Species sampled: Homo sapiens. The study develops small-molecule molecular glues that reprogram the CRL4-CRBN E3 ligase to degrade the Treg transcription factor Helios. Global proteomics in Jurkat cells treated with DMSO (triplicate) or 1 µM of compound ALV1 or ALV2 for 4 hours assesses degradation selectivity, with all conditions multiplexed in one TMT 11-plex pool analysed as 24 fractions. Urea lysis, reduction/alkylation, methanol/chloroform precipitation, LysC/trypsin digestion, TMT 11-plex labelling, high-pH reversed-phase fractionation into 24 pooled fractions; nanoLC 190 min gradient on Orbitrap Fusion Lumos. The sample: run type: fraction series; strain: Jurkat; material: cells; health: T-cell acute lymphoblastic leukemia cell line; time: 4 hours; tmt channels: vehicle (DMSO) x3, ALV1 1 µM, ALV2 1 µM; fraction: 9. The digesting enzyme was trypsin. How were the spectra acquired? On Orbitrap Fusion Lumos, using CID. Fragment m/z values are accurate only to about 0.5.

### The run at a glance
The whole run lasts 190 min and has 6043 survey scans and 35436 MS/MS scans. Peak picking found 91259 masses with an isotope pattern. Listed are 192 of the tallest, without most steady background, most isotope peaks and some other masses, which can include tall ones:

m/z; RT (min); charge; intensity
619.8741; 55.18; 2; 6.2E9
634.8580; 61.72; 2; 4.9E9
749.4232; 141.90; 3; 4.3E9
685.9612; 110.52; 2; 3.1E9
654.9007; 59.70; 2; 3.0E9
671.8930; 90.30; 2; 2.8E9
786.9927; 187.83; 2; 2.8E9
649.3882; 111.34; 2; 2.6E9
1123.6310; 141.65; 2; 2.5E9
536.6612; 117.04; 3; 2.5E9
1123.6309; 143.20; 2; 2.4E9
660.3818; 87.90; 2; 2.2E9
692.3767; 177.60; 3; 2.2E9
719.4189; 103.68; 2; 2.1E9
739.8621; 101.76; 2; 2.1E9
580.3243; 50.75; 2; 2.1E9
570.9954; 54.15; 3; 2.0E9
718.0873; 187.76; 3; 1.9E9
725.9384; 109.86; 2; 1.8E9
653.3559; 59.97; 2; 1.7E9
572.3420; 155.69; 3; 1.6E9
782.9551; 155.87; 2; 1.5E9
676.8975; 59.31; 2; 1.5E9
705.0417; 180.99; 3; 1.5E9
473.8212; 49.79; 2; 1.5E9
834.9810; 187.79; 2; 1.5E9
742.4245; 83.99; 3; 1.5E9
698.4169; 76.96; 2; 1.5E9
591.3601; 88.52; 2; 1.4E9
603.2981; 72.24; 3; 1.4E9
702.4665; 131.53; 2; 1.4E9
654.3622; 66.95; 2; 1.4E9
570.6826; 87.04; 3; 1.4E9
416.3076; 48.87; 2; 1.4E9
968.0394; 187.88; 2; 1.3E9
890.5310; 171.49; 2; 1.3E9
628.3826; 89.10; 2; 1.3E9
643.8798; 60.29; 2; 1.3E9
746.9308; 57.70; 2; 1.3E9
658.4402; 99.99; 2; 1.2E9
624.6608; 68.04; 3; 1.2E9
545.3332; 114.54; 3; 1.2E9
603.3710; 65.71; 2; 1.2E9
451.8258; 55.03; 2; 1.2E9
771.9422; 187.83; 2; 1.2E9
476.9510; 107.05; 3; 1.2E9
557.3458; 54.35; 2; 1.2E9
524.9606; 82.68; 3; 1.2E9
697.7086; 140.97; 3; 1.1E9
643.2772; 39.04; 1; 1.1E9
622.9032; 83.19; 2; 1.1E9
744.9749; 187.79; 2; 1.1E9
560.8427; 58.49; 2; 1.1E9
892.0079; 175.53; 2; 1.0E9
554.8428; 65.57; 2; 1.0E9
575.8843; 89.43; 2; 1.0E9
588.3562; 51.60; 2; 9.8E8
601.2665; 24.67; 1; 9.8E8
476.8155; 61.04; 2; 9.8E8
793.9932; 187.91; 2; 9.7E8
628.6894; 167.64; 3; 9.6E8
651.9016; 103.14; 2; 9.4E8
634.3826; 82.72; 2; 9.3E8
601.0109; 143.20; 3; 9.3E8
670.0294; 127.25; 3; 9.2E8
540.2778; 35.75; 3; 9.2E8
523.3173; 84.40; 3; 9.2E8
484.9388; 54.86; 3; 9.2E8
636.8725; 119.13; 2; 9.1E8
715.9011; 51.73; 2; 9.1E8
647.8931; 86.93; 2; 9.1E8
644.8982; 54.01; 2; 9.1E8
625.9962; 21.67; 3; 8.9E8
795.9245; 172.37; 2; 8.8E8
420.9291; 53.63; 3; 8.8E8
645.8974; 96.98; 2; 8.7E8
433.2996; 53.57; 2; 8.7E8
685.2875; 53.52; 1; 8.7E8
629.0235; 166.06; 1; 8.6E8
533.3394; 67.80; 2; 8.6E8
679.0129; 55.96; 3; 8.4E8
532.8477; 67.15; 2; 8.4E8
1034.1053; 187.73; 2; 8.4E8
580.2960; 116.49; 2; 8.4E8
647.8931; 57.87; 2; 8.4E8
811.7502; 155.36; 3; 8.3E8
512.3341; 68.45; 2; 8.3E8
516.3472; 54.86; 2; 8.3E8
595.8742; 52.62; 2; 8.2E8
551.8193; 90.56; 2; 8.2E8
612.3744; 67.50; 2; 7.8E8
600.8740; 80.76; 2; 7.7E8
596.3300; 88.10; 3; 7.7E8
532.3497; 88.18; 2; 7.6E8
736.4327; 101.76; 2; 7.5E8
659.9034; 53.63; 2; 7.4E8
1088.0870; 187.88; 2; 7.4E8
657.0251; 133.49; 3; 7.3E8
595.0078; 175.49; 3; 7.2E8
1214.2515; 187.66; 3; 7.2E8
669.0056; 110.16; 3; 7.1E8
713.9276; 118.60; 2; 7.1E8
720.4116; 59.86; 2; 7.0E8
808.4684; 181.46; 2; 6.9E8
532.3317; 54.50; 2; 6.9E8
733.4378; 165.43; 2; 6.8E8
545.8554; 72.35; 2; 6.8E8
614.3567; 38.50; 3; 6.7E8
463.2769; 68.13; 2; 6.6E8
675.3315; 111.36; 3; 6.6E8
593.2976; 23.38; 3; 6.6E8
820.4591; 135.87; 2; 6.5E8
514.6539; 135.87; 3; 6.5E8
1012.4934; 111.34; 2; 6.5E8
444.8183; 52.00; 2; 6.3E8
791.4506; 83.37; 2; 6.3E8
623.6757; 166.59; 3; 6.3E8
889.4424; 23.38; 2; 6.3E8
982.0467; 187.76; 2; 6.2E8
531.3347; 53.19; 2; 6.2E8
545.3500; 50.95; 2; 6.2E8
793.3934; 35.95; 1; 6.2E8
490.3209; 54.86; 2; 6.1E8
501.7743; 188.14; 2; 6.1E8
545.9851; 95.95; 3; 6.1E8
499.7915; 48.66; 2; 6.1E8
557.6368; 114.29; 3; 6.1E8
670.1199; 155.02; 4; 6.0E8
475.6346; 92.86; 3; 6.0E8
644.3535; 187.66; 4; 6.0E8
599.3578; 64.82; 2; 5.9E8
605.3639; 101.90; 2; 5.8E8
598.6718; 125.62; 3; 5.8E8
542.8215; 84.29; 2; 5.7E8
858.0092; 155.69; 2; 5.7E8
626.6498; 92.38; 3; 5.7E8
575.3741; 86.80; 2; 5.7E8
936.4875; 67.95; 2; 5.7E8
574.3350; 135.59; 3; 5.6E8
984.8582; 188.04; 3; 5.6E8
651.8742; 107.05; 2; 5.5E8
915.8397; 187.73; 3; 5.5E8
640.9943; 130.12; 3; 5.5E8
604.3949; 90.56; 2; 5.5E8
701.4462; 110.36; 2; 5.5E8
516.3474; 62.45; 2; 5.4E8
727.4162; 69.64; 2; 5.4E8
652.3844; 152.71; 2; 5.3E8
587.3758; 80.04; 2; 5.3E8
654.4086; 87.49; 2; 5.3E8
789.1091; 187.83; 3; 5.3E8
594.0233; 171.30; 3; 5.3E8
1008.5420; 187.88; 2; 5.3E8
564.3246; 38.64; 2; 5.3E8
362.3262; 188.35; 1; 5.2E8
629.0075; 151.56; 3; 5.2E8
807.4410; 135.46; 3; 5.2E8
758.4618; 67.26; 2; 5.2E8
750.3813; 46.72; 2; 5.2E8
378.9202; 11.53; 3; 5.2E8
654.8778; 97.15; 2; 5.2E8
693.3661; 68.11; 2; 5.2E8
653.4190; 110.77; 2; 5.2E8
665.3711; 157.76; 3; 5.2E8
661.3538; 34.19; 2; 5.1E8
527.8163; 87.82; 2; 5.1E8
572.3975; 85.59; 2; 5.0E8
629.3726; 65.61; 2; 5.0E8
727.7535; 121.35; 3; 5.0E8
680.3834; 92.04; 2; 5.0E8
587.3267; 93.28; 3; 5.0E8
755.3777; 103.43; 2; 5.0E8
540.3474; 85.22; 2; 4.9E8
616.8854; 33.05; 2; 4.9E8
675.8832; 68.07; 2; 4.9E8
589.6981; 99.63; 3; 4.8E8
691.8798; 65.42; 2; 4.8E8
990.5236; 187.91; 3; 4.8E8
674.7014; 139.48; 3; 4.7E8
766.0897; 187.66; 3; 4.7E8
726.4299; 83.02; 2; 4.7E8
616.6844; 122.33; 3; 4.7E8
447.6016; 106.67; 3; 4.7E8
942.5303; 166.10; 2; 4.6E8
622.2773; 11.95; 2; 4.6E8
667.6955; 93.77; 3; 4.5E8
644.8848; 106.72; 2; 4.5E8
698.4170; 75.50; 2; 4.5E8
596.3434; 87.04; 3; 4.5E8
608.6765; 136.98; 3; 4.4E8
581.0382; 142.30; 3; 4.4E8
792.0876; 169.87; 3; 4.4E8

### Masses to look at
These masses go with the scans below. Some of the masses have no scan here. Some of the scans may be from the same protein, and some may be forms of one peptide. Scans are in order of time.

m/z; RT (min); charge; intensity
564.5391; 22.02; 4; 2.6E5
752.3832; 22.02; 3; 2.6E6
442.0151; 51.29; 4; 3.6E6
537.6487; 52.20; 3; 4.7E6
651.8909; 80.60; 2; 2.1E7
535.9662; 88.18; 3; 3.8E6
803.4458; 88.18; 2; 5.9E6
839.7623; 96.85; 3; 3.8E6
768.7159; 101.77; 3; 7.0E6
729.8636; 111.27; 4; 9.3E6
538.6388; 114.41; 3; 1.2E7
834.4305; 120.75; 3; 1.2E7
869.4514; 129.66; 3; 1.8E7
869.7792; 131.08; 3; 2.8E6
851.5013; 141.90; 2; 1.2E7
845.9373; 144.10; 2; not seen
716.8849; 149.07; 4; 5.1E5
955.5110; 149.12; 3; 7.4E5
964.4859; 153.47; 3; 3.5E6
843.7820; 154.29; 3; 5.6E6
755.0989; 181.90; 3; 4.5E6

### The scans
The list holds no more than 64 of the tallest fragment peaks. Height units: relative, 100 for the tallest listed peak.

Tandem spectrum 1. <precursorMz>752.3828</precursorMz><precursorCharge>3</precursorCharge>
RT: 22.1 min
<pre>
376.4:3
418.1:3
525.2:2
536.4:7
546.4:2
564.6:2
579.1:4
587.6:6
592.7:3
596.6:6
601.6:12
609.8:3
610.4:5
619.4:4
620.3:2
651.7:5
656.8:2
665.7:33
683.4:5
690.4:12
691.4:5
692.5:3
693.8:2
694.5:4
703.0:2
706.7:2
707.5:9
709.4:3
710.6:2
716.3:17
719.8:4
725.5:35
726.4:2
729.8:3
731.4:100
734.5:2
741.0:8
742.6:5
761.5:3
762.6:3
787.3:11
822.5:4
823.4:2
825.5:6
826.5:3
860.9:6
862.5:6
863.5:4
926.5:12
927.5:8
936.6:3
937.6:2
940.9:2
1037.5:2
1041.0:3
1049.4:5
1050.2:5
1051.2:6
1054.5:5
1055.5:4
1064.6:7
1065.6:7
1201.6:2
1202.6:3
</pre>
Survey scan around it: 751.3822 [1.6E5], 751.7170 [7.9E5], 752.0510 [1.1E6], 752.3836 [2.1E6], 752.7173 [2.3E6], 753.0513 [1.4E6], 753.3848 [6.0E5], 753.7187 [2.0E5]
Call: (+229.16)-STQYLNQHQTAAM(+15.99)C(+57.02)K(+229.16), 99%
Peak labels: 376.4 is y1, 536.4 is y2, 683.4 is y3, 825.5 is y5, 926.5 is y6, 1054.5 is y7, 546.4 is b3, 709.4 is b4, 822.5 is b5, 936.6 is b6, 1064.6 is b7, 1201.6 is b8, 601.6 is b8^2, 665.7 is b9^2, 716.3 is b10^2, 787.3 is b12^2, 823.4 is b5 M+1, 826.5 is y5 M+1, 927.5 is y6 M+1, 937.6 is b6 M+1

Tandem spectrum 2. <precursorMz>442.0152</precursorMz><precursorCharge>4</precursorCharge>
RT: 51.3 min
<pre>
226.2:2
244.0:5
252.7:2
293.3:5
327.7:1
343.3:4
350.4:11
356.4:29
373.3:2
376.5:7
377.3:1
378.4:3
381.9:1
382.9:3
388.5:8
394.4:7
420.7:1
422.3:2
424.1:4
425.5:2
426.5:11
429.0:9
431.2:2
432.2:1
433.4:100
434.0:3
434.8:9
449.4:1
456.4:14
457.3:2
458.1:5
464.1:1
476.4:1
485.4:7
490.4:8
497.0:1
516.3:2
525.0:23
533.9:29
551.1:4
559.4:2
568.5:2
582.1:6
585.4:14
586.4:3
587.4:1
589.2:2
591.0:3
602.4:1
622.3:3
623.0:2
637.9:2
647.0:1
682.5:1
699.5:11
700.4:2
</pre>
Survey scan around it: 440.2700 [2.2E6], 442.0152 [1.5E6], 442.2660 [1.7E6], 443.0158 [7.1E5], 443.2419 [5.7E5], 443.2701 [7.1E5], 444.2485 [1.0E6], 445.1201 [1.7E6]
Call: (+229.16)-LLENPTINHQK(+229.16), 99%
Peak labels: 252.7 is y2^2, 434.8 is y5^2, 485.4 is y6^2, 533.9 is y7^2, 356.4 is y7^3, 591.0 is y8^2, 343.3 is b1, 456.4 is b2, 585.4 is b3, 699.5 is b4, 525.0 is y7-18^2, 350.4 is b4^2 or y7-18^3, 457.3 is b2 M+1, 586.4 is b3 M+1, 700.4 is b4 M+1

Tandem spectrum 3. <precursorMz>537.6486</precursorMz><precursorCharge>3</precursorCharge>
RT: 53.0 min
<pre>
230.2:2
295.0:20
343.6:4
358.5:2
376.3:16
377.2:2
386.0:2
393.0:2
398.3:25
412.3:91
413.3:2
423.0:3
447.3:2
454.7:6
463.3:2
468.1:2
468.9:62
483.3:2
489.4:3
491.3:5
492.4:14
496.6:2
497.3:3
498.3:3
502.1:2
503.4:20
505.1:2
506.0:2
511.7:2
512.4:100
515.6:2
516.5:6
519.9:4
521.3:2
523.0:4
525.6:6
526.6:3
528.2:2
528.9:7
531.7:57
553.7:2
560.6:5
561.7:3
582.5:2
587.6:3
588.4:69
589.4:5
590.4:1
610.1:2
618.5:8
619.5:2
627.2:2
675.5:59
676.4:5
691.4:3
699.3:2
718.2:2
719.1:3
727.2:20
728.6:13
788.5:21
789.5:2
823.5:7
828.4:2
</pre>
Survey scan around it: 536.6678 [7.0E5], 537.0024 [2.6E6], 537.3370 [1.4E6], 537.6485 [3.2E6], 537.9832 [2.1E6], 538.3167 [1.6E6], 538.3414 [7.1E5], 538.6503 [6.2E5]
Call: (+229.16)-YVPPHLSPDK(+229.16), 99%
Peak labels: 376.3 is y1, 491.3 is y2, 588.4 is y3, 295.0 is y3^2, 675.5 is y4, 788.5 is y5, 492.4 is b2, 823.5 is b5, 412.3 is b5^2, 468.9 is b6^2, 618.5 is b9^2, 503.4 is b7-18^2 or y7-17^2, 531.7 is precursor-18^3, 377.2 is y1 M+1, 676.4 is y4 M+1, 789.5 is y5 M+1

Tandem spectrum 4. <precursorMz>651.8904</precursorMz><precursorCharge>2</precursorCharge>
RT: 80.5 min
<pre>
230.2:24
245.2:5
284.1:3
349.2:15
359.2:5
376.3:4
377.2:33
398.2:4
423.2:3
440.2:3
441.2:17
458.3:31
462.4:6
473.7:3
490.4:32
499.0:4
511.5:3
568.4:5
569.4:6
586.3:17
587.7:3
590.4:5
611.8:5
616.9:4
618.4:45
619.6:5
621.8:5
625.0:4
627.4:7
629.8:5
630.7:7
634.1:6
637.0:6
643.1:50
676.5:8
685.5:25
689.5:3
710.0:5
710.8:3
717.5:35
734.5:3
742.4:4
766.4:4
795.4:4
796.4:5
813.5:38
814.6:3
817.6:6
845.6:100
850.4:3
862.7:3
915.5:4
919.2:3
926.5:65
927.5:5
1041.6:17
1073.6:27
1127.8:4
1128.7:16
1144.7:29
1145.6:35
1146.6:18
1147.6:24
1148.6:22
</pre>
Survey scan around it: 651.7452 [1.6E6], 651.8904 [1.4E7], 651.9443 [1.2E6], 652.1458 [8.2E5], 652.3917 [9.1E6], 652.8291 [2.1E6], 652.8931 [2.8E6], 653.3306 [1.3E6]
Call: (+229.16)-FLQVQPVSR, 99%
Peak labels: 458.3 is y4, 586.3 is y5, 685.5 is y6, 813.5 is y7, 926.5 is y8, 377.2 is b1, 490.4 is b2, 618.4 is b3, 717.5 is b4, 845.6 is b5, 1041.6 is b7, 1128.7 is b8, 245.2 is y2-17, 441.2 is y4-17, 568.4 is y5-18, 569.4 is y5-17, 795.4 is y7-18, 796.4 is y7-17, 349.2 is a1, 462.4 is a2, 590.4 is a3, 689.5 is a4, 643.1 is precursor-18^2, 619.6 is b3 M+1, 814.6 is y7 M+1, 927.5 is y8 M+1

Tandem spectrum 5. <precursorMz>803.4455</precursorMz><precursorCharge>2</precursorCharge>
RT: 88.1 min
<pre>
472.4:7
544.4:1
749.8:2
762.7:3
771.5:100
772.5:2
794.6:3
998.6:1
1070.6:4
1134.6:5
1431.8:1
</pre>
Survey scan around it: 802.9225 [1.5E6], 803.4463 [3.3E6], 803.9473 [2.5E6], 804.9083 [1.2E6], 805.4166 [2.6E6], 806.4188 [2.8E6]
Call: (+229.16)-SNLM(+15.99)VATGDLAIR, 90%
Peak labels: 472.4 is y4, 544.4 is b3, 1134.6 is b9, 1431.8 is b12, 762.7 is a5, 794.6 is precursor-18^2

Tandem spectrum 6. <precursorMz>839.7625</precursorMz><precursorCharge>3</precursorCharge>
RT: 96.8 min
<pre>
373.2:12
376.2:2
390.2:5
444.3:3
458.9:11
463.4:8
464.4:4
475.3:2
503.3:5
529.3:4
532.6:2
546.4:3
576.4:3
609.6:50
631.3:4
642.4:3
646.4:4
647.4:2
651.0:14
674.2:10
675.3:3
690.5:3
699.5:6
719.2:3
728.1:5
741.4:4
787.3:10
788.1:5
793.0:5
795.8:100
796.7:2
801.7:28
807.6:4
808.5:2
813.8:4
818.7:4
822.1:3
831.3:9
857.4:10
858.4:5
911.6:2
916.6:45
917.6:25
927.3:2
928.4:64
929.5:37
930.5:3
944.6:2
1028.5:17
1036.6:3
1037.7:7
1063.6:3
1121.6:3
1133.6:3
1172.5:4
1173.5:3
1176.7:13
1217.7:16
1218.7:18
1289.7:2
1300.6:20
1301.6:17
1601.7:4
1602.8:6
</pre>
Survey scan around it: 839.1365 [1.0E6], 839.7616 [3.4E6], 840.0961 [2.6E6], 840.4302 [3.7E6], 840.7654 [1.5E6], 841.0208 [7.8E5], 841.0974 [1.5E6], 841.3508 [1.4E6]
Call: (+229.16)-DAASGPEAPM(+15.99)QPGFPENLSK(+229.16), 99%
Peak labels: 376.2 is y1, 463.4 is y2, 576.4 is y3, 916.6 is y6, 458.9 is y6^2, 1063.6 is y7, 1217.7 is y9, 609.6 is y9^2, 795.8 is y12^2, 831.3 is y13^2, 631.3 is b5, 857.4 is b7, 928.4 is b8, 1172.5 is b10, 1300.6 is b11, 651.0 is b11^2, 699.5 is b12^2, 728.1 is b13^2, 1601.7 is b14, 801.7 is b14^2, 1028.5 is b18^2, 858.4 is b7 M+1, 917.6 is y6 M+1, 929.5 is b8 M+1, 1173.5 is b10 M+1, 1301.6 is b11 M+1

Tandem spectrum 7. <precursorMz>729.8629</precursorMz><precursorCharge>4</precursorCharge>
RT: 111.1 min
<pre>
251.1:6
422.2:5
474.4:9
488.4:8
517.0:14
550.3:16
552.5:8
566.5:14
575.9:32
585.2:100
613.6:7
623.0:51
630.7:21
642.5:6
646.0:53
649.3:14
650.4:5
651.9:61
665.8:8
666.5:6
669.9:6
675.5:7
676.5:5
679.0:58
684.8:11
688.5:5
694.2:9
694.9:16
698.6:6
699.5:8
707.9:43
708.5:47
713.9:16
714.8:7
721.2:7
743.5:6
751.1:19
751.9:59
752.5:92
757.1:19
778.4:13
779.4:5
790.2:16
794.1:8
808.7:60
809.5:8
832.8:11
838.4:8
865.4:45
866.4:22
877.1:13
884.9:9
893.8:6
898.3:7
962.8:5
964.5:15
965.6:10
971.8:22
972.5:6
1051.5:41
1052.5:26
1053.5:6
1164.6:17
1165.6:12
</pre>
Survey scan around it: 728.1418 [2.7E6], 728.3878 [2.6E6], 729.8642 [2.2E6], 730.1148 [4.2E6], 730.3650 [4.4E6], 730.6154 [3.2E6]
Call: (+229.16)-FTLC(+57.02)SHGVQAGDLHLSVSEVQSC(+57.02)R, 99%
Peak labels: 422.2 is y3, 550.3 is y4, 649.3 is y5, 778.4 is y6, 865.4 is y7, 964.5 is y8, 1051.5 is y9, 1164.6 is y10, 707.9 is y12^2, 794.1 is y14^2, 893.8 is y16^2, 971.8 is y18^2, 838.4 is b5, 488.4 is b6^2, 517.0 is b7^2, 566.5 is b8^2, 630.7 is b9^2, 665.8 is b10^2, 751.9 is b12^2, 808.7 is b13^2, 877.1 is b14^2, 585.2 is b14^3, 623.0 is b15^3, 684.8 is b17^3, 713.9 is b18^3, 832.8 is b21^3, 757.1 is b19^3 or y13-17^2, 650.4 is y5 M+1, 779.4 is y6 M+1, 866.4 is y7 M+1, 965.6 is y8 M+1, 1052.5 is y9 M+1, 1165.6 is y10 M+1

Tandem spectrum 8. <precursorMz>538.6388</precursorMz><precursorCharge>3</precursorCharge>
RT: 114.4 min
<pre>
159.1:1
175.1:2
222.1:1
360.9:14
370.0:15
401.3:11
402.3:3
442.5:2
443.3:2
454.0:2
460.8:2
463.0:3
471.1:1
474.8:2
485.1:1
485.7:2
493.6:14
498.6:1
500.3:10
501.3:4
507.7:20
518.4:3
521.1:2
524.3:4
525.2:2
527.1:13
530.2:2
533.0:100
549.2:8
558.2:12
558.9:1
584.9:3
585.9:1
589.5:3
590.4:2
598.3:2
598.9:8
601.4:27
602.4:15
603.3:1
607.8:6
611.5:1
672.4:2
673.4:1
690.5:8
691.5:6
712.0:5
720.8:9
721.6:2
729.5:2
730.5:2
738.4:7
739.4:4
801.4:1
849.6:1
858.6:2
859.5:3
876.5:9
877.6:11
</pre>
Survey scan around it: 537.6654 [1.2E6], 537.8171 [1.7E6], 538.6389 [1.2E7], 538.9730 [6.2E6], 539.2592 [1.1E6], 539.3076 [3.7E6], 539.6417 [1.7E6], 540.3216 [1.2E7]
Call: (+229.16)-LVFTWHTVPER, 99%
Peak labels: 175.1 is y1, 401.3 is y3, 500.3 is y4, 601.4 is y5, 738.4 is y6, 370.0 is y6^2, 463.0 is y7^2, 589.5 is b3, 690.5 is b4, 876.5 is b5, 507.7 is b6^2, 558.2 is b7^2, 720.8 is b10^2, 360.9 is y6-18^2, 672.4 is b4-18, 598.3 is b8-18^2, 533.0 is precursor-18^3, 402.3 is y3 M+1, 501.3 is y4 M+1, 739.4 is y6 M+1

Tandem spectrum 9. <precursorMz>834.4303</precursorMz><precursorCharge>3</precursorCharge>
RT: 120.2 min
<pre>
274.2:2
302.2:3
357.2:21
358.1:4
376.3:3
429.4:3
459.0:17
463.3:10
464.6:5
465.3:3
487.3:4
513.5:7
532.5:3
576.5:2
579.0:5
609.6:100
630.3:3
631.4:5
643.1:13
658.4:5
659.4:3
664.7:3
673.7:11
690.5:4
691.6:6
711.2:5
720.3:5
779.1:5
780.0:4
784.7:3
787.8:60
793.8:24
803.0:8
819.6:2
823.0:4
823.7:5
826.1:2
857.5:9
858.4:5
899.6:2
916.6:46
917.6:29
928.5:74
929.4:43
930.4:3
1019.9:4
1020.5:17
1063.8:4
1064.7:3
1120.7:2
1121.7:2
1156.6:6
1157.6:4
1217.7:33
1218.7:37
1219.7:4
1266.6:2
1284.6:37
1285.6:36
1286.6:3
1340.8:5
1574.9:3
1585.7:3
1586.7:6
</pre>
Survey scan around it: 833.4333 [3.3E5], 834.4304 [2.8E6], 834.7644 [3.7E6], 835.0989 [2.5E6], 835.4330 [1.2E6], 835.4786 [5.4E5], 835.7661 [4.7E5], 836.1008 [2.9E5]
Relative to scan 6, the neutral mass is about 16.00 Da lighter. The peaks in common include scan 6's b8, y1, y2, y3, y6, y6^2, y9 and y9^2. Shifted by that mass, divided by the ion's charge: that scan's b10 to 1156.6, b11 to 1284.6, b11^2 to 643.1, b12^2 to 691.6, b14 to 1585.7.
Call: (+229.16)-DAASGPEAPMQPGFPENLSK(+229.16), 99%
Peak labels: 376.3 is y1, 463.3 is y2, 576.5 is y3, 690.5 is y4, 819.6 is y5, 916.6 is y6, 459.0 is y6^2, 532.5 is y7^2, 1120.7 is y8, 1217.7 is y9, 609.6 is y9^2, 673.7 is y10^2, 787.8 is y12^2, 823.0 is y13^2, 487.3 is b3, 631.4 is b5, 857.5 is b7, 928.5 is b8, 1156.6 is b10, 579.0 is b10^2, 1284.6 is b11, 643.1 is b11^2, 691.6 is b12^2, 1585.7 is b14, 793.8 is b14^2, 899.6 is y6-17, 1266.6 is b11-18, 858.4 is b7 M+1, 917.6 is y6 M+1, 929.4 is b8 M+1, 1157.6 is b10 M+1, 1285.6 is b11 M+1

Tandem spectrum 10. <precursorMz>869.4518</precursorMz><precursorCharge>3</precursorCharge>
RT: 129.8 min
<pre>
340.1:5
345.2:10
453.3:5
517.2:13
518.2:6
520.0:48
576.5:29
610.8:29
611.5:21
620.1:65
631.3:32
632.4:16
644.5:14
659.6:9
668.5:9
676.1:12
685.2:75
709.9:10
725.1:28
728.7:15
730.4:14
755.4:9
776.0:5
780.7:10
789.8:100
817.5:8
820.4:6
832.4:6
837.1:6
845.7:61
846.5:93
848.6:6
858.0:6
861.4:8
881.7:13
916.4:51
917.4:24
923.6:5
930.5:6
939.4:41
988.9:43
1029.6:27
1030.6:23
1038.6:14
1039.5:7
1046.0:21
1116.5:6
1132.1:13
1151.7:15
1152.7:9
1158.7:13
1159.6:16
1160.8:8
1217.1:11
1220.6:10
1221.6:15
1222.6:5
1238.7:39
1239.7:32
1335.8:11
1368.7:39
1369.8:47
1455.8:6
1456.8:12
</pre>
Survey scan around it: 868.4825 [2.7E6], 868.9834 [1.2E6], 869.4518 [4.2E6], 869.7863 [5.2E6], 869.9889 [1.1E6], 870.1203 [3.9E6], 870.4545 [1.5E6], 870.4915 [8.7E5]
Call: (+229.16)-HLGSQGGGDLSPLELADVNGDGLR, 99%
Peak labels: 345.2 is y3, 517.2 is y5, 631.3 is y6, 730.4 is y7, 916.4 is y9, 1029.6 is y10, 1158.7 is y11, 1368.7 is y13, 685.2 is y13^2, 1455.8 is y14, 728.7 is y14^2, 923.6 is b8, 1038.6 is b9, 520.0 is b9^2, 1151.7 is b10, 576.5 is b10^2, 1238.7 is b11, 620.1 is b11^2, 1335.8 is b12, 668.5 is b12^2, 725.1 is b13^2, 789.8 is b14^2, 881.7 is b16^2, 939.4 is b17^2, 988.9 is b18^2, 1046.0 is b19^2, 1217.1 is b23^2, 776.0 is y15-18^2, 848.6 is b7-18, 1220.6 is b11-18, 1221.6 is b11-17, 659.6 is b12-18^2, 837.1 is b15-18^2, 845.7 is b15^2 or y8, 632.4 is y6 M+1, 917.4 is y9 M+1, 1039.5 is b9 M+1, 1152.7 is b10 M+1, 1222.6 is b11-17 M+1, 1239.7 is b11 M+1

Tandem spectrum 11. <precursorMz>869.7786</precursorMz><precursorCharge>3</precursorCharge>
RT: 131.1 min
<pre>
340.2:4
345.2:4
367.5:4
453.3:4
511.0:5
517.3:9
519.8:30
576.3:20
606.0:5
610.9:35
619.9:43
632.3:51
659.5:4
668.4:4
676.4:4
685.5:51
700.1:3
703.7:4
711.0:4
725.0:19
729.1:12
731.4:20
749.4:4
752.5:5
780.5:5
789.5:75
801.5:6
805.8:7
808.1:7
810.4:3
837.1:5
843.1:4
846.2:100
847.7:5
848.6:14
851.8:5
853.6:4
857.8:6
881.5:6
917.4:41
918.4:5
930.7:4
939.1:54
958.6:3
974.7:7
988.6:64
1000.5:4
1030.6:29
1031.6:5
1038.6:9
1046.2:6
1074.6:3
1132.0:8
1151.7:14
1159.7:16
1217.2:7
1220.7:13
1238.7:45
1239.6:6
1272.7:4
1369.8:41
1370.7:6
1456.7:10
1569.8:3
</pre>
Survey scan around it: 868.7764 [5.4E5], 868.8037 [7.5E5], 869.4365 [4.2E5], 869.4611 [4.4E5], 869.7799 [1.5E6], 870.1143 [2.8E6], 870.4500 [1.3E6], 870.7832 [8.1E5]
Against scan 10, this peptide measures about 0.98 Da heavier. The peaks in common include scan 10's b17^2, b18^2, b19^2, b23^2, y3, y5, y13^2 and y14^2.
Call: (+229.16)-HLGSQGGGDLSPLELADVN(+0.98)GDGLR, 99%
Peak labels: 345.2 is y3, 517.3 is y5, 632.3 is y6, 731.4 is y7, 917.4 is y9, 1030.6 is y10, 1159.7 is y11, 1272.7 is y12, 1369.8 is y13, 685.5 is y13^2, 1456.7 is y14, 729.1 is y14^2, 1569.8 is y15, 843.1 is y16^2, 752.5 is b5, 1038.6 is b9, 519.8 is b9^2, 1151.7 is b10, 576.3 is b10^2, 1238.7 is b11, 619.9 is b11^2, 668.4 is b12^2, 725.0 is b13^2, 789.5 is b14^2, 846.2 is b15^2, 881.5 is b16^2, 939.1 is b17^2, 988.6 is b18^2, 1046.2 is b19^2, 1074.6 is b20^2, 1132.0 is b21^2, 1217.2 is b23^2, 676.4 is y13-18^2, 848.6 is b7-18, 1220.7 is b11-18, 659.5 is b12-18^2, 780.5 is b14-18^2, 837.1 is b15-18^2, 918.4 is y9 M+1, 1031.6 is y10 M+1, 1239.6 is b11 M+1, 1370.7 is y13 M+1

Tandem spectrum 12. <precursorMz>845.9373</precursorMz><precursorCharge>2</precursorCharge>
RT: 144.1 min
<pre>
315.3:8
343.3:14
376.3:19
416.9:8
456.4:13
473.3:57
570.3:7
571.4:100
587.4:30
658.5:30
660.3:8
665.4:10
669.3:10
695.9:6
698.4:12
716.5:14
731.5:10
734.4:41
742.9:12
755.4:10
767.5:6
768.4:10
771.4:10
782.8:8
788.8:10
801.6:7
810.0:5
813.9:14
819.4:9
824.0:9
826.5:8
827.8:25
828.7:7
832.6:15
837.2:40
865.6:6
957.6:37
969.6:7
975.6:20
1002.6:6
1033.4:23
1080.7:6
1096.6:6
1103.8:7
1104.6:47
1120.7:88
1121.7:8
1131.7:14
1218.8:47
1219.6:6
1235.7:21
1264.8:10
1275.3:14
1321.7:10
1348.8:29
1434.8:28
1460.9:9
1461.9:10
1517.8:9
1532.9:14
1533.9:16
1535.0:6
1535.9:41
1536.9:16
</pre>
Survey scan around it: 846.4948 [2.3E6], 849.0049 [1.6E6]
Call: (+229.16)-LTTLPSDFC(+57.02)GLTH, 99%
Peak labels: 587.4 is y5, 734.4 is y6, 1033.4 is y9, 1348.8 is y12, 343.3 is b1, 658.5 is b4, 957.6 is b7, 1104.6 is b8, 1264.8 is b9, 1321.7 is b10, 1434.8 is b11, 1535.9 is b12, 570.3 is y5-17, 1517.8 is b12-18, 315.3 is a1, 837.2 is precursor-18^2, 1536.9 is b12 M+1

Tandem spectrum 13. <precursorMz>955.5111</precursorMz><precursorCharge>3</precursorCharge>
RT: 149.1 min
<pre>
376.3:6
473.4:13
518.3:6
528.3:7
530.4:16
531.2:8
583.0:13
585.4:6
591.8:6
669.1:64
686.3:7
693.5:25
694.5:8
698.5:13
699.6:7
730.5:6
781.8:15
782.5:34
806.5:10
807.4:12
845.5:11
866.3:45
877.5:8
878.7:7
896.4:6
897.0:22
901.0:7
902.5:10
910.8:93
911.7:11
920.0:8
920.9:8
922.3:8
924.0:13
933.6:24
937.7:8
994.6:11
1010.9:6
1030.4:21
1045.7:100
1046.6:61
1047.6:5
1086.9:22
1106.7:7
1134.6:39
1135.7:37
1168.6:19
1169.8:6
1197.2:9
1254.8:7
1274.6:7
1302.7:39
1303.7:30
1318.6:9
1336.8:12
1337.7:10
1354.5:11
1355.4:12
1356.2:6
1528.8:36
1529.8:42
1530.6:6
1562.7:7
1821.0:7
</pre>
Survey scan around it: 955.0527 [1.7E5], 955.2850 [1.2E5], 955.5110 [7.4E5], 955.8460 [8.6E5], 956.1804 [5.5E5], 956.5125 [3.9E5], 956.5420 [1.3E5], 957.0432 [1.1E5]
Call: (+229.16)-GAGLGLFC(+57.02)EPAPEPGHPAALYGPK(+229.16), 99%
Peak labels: 376.3 is y1, 473.4 is y2, 530.4 is y3, 693.5 is y4, 806.5 is y5, 877.5 is y6, 1045.7 is y8, 591.8 is y9^2, 1336.8 is y11, 669.1 is y11^2, 781.8 is y13^2, 866.3 is y15^2, 1010.9 is y17^2, 528.3 is b4, 585.4 is b5, 698.5 is b6, 845.5 is b7, 1134.6 is b9, 1302.7 is b11, 1528.8 is b13, 910.8 is b16^2, 994.6 is b18^2, 1030.4 is b19^2, 1086.9 is b20^2, 1168.6 is b21^2, 1106.7 is a9, 694.5 is y4 M+1, 699.6 is b6 M+1, 1046.6 is y8 M+1, 1303.7 is b11 M+1, 1337.7 is y11 M+1, 1529.8 is b13 M+1

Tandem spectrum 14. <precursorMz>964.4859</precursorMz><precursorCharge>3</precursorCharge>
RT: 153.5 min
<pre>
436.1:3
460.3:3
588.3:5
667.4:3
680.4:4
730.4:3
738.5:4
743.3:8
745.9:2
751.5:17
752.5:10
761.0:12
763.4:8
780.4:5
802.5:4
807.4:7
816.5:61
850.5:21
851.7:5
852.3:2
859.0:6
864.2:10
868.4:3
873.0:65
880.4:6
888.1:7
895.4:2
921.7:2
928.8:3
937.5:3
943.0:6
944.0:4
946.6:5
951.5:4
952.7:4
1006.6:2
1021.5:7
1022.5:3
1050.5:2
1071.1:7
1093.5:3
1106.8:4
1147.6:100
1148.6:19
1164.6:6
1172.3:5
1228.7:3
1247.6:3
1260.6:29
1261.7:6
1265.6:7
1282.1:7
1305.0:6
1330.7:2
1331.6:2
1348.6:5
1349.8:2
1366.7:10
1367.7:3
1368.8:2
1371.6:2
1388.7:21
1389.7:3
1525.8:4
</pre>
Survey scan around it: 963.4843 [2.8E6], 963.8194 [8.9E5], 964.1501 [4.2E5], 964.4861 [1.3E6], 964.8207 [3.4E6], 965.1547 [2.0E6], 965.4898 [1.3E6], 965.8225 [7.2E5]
Call: (+229.16)-VMQYVN(+0.98)GAATTHQLPVAEAMLTC(+57.02)R, 95%
Peak labels: 436.1 is y3, 680.4 is y5, 880.4 is y7, 951.5 is y8, 1050.5 is y9, 1147.6 is y10, 1260.6 is y11, 1388.7 is y12, 1525.8 is y13, 1021.5 is y19^2, 1282.1 is y23^2, 460.3 is b2, 588.3 is b3, 850.5 is b5, 1093.5 is b8, 1164.6 is b9, 1265.6 is b10, 1366.7 is b11, 816.5 is b13^2, 873.0 is b14^2, 921.7 is b15^2, 1006.6 is b17^2, 1106.8 is b19^2, 1172.3 is b20^2, 1228.7 is b21^2, 1247.6 is b10-18, 1348.6 is b11-18, 743.3 is b12-18^2, 864.2 is b14-18^2, 751.5 is b4 or y6, 851.7 is b5 M+1, 1148.6 is y10 M+1, 1261.7 is y11 M+1, 1349.8 is b11-18 M+1, 1367.7 is b11 M+1, 1389.7 is y12 M+1

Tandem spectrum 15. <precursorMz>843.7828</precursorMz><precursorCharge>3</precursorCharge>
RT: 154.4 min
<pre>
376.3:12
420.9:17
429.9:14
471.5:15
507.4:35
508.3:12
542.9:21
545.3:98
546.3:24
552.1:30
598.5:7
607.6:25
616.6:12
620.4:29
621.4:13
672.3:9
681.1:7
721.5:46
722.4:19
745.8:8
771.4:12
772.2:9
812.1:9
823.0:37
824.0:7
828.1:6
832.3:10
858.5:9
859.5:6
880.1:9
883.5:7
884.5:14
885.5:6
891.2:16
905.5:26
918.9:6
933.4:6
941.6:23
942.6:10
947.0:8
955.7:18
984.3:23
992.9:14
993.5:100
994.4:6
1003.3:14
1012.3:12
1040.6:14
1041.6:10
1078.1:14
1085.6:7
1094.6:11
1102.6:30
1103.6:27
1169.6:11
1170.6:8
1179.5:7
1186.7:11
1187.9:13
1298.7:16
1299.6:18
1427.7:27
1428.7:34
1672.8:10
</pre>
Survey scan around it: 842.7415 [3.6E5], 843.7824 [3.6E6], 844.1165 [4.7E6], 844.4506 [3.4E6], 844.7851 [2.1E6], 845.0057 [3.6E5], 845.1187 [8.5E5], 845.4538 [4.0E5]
Call: (+229.16)-LSDPELGVEEEPFHTIMK(+229.16), 99%
Peak labels: 376.3 is y1, 507.4 is y2, 620.4 is y3, 721.5 is y4, 858.5 is y5, 429.9 is y5^2, 1102.6 is y7, 552.1 is y7^2, 616.6 is y8^2, 681.1 is y9^2, 745.8 is y10^2, 880.1 is y13^2, 992.9 is y15^2, 545.3 is b3, 771.4 is b5, 884.5 is b6, 941.6 is b7, 471.5 is b7^2, 1040.6 is b8, 1169.6 is b9, 1298.7 is b10, 1427.7 is b11, 955.7 is b15^2, 1012.3 is b16^2, 508.3 is y2 M+1, 546.3 is b3 M+1, 621.4 is y3 M+1, 722.4 is y4 M+1, 885.5 is b6 M+1, 942.6 is b7 M+1, 1041.6 is b8 M+1, 1170.6 is b9 M+1

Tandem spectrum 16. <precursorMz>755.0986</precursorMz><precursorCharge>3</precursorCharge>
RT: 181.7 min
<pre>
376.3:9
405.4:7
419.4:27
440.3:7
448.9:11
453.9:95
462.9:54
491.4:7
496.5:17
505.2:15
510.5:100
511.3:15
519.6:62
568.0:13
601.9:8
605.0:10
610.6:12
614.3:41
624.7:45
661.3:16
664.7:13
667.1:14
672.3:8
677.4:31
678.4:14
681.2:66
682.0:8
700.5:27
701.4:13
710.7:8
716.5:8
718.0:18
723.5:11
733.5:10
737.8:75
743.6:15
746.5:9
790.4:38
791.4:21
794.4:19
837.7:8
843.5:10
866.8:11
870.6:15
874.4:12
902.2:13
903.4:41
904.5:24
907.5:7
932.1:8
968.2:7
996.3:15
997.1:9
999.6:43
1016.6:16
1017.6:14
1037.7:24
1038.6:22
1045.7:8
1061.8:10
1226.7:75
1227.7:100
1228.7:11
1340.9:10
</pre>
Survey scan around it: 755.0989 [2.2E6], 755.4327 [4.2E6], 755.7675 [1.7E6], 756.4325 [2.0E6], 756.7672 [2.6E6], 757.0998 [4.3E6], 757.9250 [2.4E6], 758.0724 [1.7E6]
Call: (+229.16)-TQLQHSLPLLLIC(+57.02)DNLR, 99%
Peak labels: 677.4 is y5, 790.4 is y6, 1016.6 is y8, 1226.7 is y10, 614.3 is y10^2, 700.5 is b4, 419.4 is b5^2, 462.9 is b6^2, 1037.7 is b7, 519.6 is b7^2, 568.0 is b8^2, 624.7 is b9^2, 681.2 is b10^2, 737.8 is b11^2, 794.4 is b12^2, 605.0 is y10-18^2, 907.5 is b6-17, 837.7 is b5 or y14-18^2, 903.4 is y7 or y15^2, 678.4 is y5 M+1, 701.4 is b4 M+1, 791.4 is y6 M+1

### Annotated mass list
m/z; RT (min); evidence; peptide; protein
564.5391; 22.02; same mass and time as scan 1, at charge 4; (+229.16)-STQYLNQHQTAAM(+15.99)C(+57.02)K(+229.16); PARG
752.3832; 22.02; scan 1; (+229.16)-STQYLNQHQTAAM(+15.99)C(+57.02)K(+229.16); PARG
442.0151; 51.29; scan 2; (+229.16)-LLENPTINHQK(+229.16); NCAPD2
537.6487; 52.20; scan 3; (+229.16)-YVPPHLSPDK(+229.16); PARG
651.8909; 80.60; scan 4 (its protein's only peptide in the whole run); (+229.16)-FLQVQPVSR; CCNB2 (rests on one peptide)
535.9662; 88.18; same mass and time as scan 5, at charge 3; (+229.16)-SNLM(+15.99)VATGDLAIR; NCAPD2
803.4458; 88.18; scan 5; (+229.16)-SNLM(+15.99)VATGDLAIR; NCAPD2
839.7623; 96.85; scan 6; (+229.16)-DAASGPEAPM(+15.99)QPGFPENLSK(+229.16); ADO
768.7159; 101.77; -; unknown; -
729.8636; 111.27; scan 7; (+229.16)-FTLC(+57.02)SHGVQAGDLHLSVSEVQSC(+57.02)R; VARS2
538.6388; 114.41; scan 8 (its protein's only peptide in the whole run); (+229.16)-LVFTWHTVPER; GALNT12 (rests on one peptide)
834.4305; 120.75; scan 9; (+229.16)-DAASGPEAPMQPGFPENLSK(+229.16); ADO
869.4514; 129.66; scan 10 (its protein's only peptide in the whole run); (+229.16)-HLGSQGGGDLSPLELADVNGDGLR; FAM234B (rests on one peptide)
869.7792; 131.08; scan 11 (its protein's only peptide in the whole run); (+229.16)-HLGSQGGGDLSPLELADVN(+0.98)GDGLR; FAM234B (rests on one peptide)
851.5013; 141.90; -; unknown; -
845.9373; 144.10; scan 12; (+229.16)-LTTLPSDFC(+57.02)GLTH; LRRC59
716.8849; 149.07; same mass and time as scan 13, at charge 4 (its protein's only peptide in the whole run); (+229.16)-GAGLGLFC(+57.02)EPAPEPGHPAALYGPK(+229.16); GFI1 (rests on one peptide)
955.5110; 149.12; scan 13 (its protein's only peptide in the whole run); (+229.16)-GAGLGLFC(+57.02)EPAPEPGHPAALYGPK(+229.16); GFI1 (rests on one peptide)
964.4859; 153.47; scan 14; (+229.16)-VMQYVN(+0.98)GAATTHQLPVAEAMLTC(+57.02)R; PACS1
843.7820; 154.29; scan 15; (+229.16)-LSDPELGVEEEPFHTIMK(+229.16); NCAPD2
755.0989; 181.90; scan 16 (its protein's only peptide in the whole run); (+229.16)-TQLQHSLPLLLIC(+57.02)DNLR; MRM3 (rests on one peptide)

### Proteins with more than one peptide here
- Scans 1 and 3: 2 peptides of Poly(ADP-ribose) glycohydrolase (PARG, Q86W56). These scans cover residues 142-156 and 442-451 of its 976 residues.
- Scans 2, 5 and 15: 3 peptides of Condensin complex subunit 1 (NCAPD2, Q15021). These scans cover residues 205-215, 1073-1085 and 1174-1191 of its 1401 residues.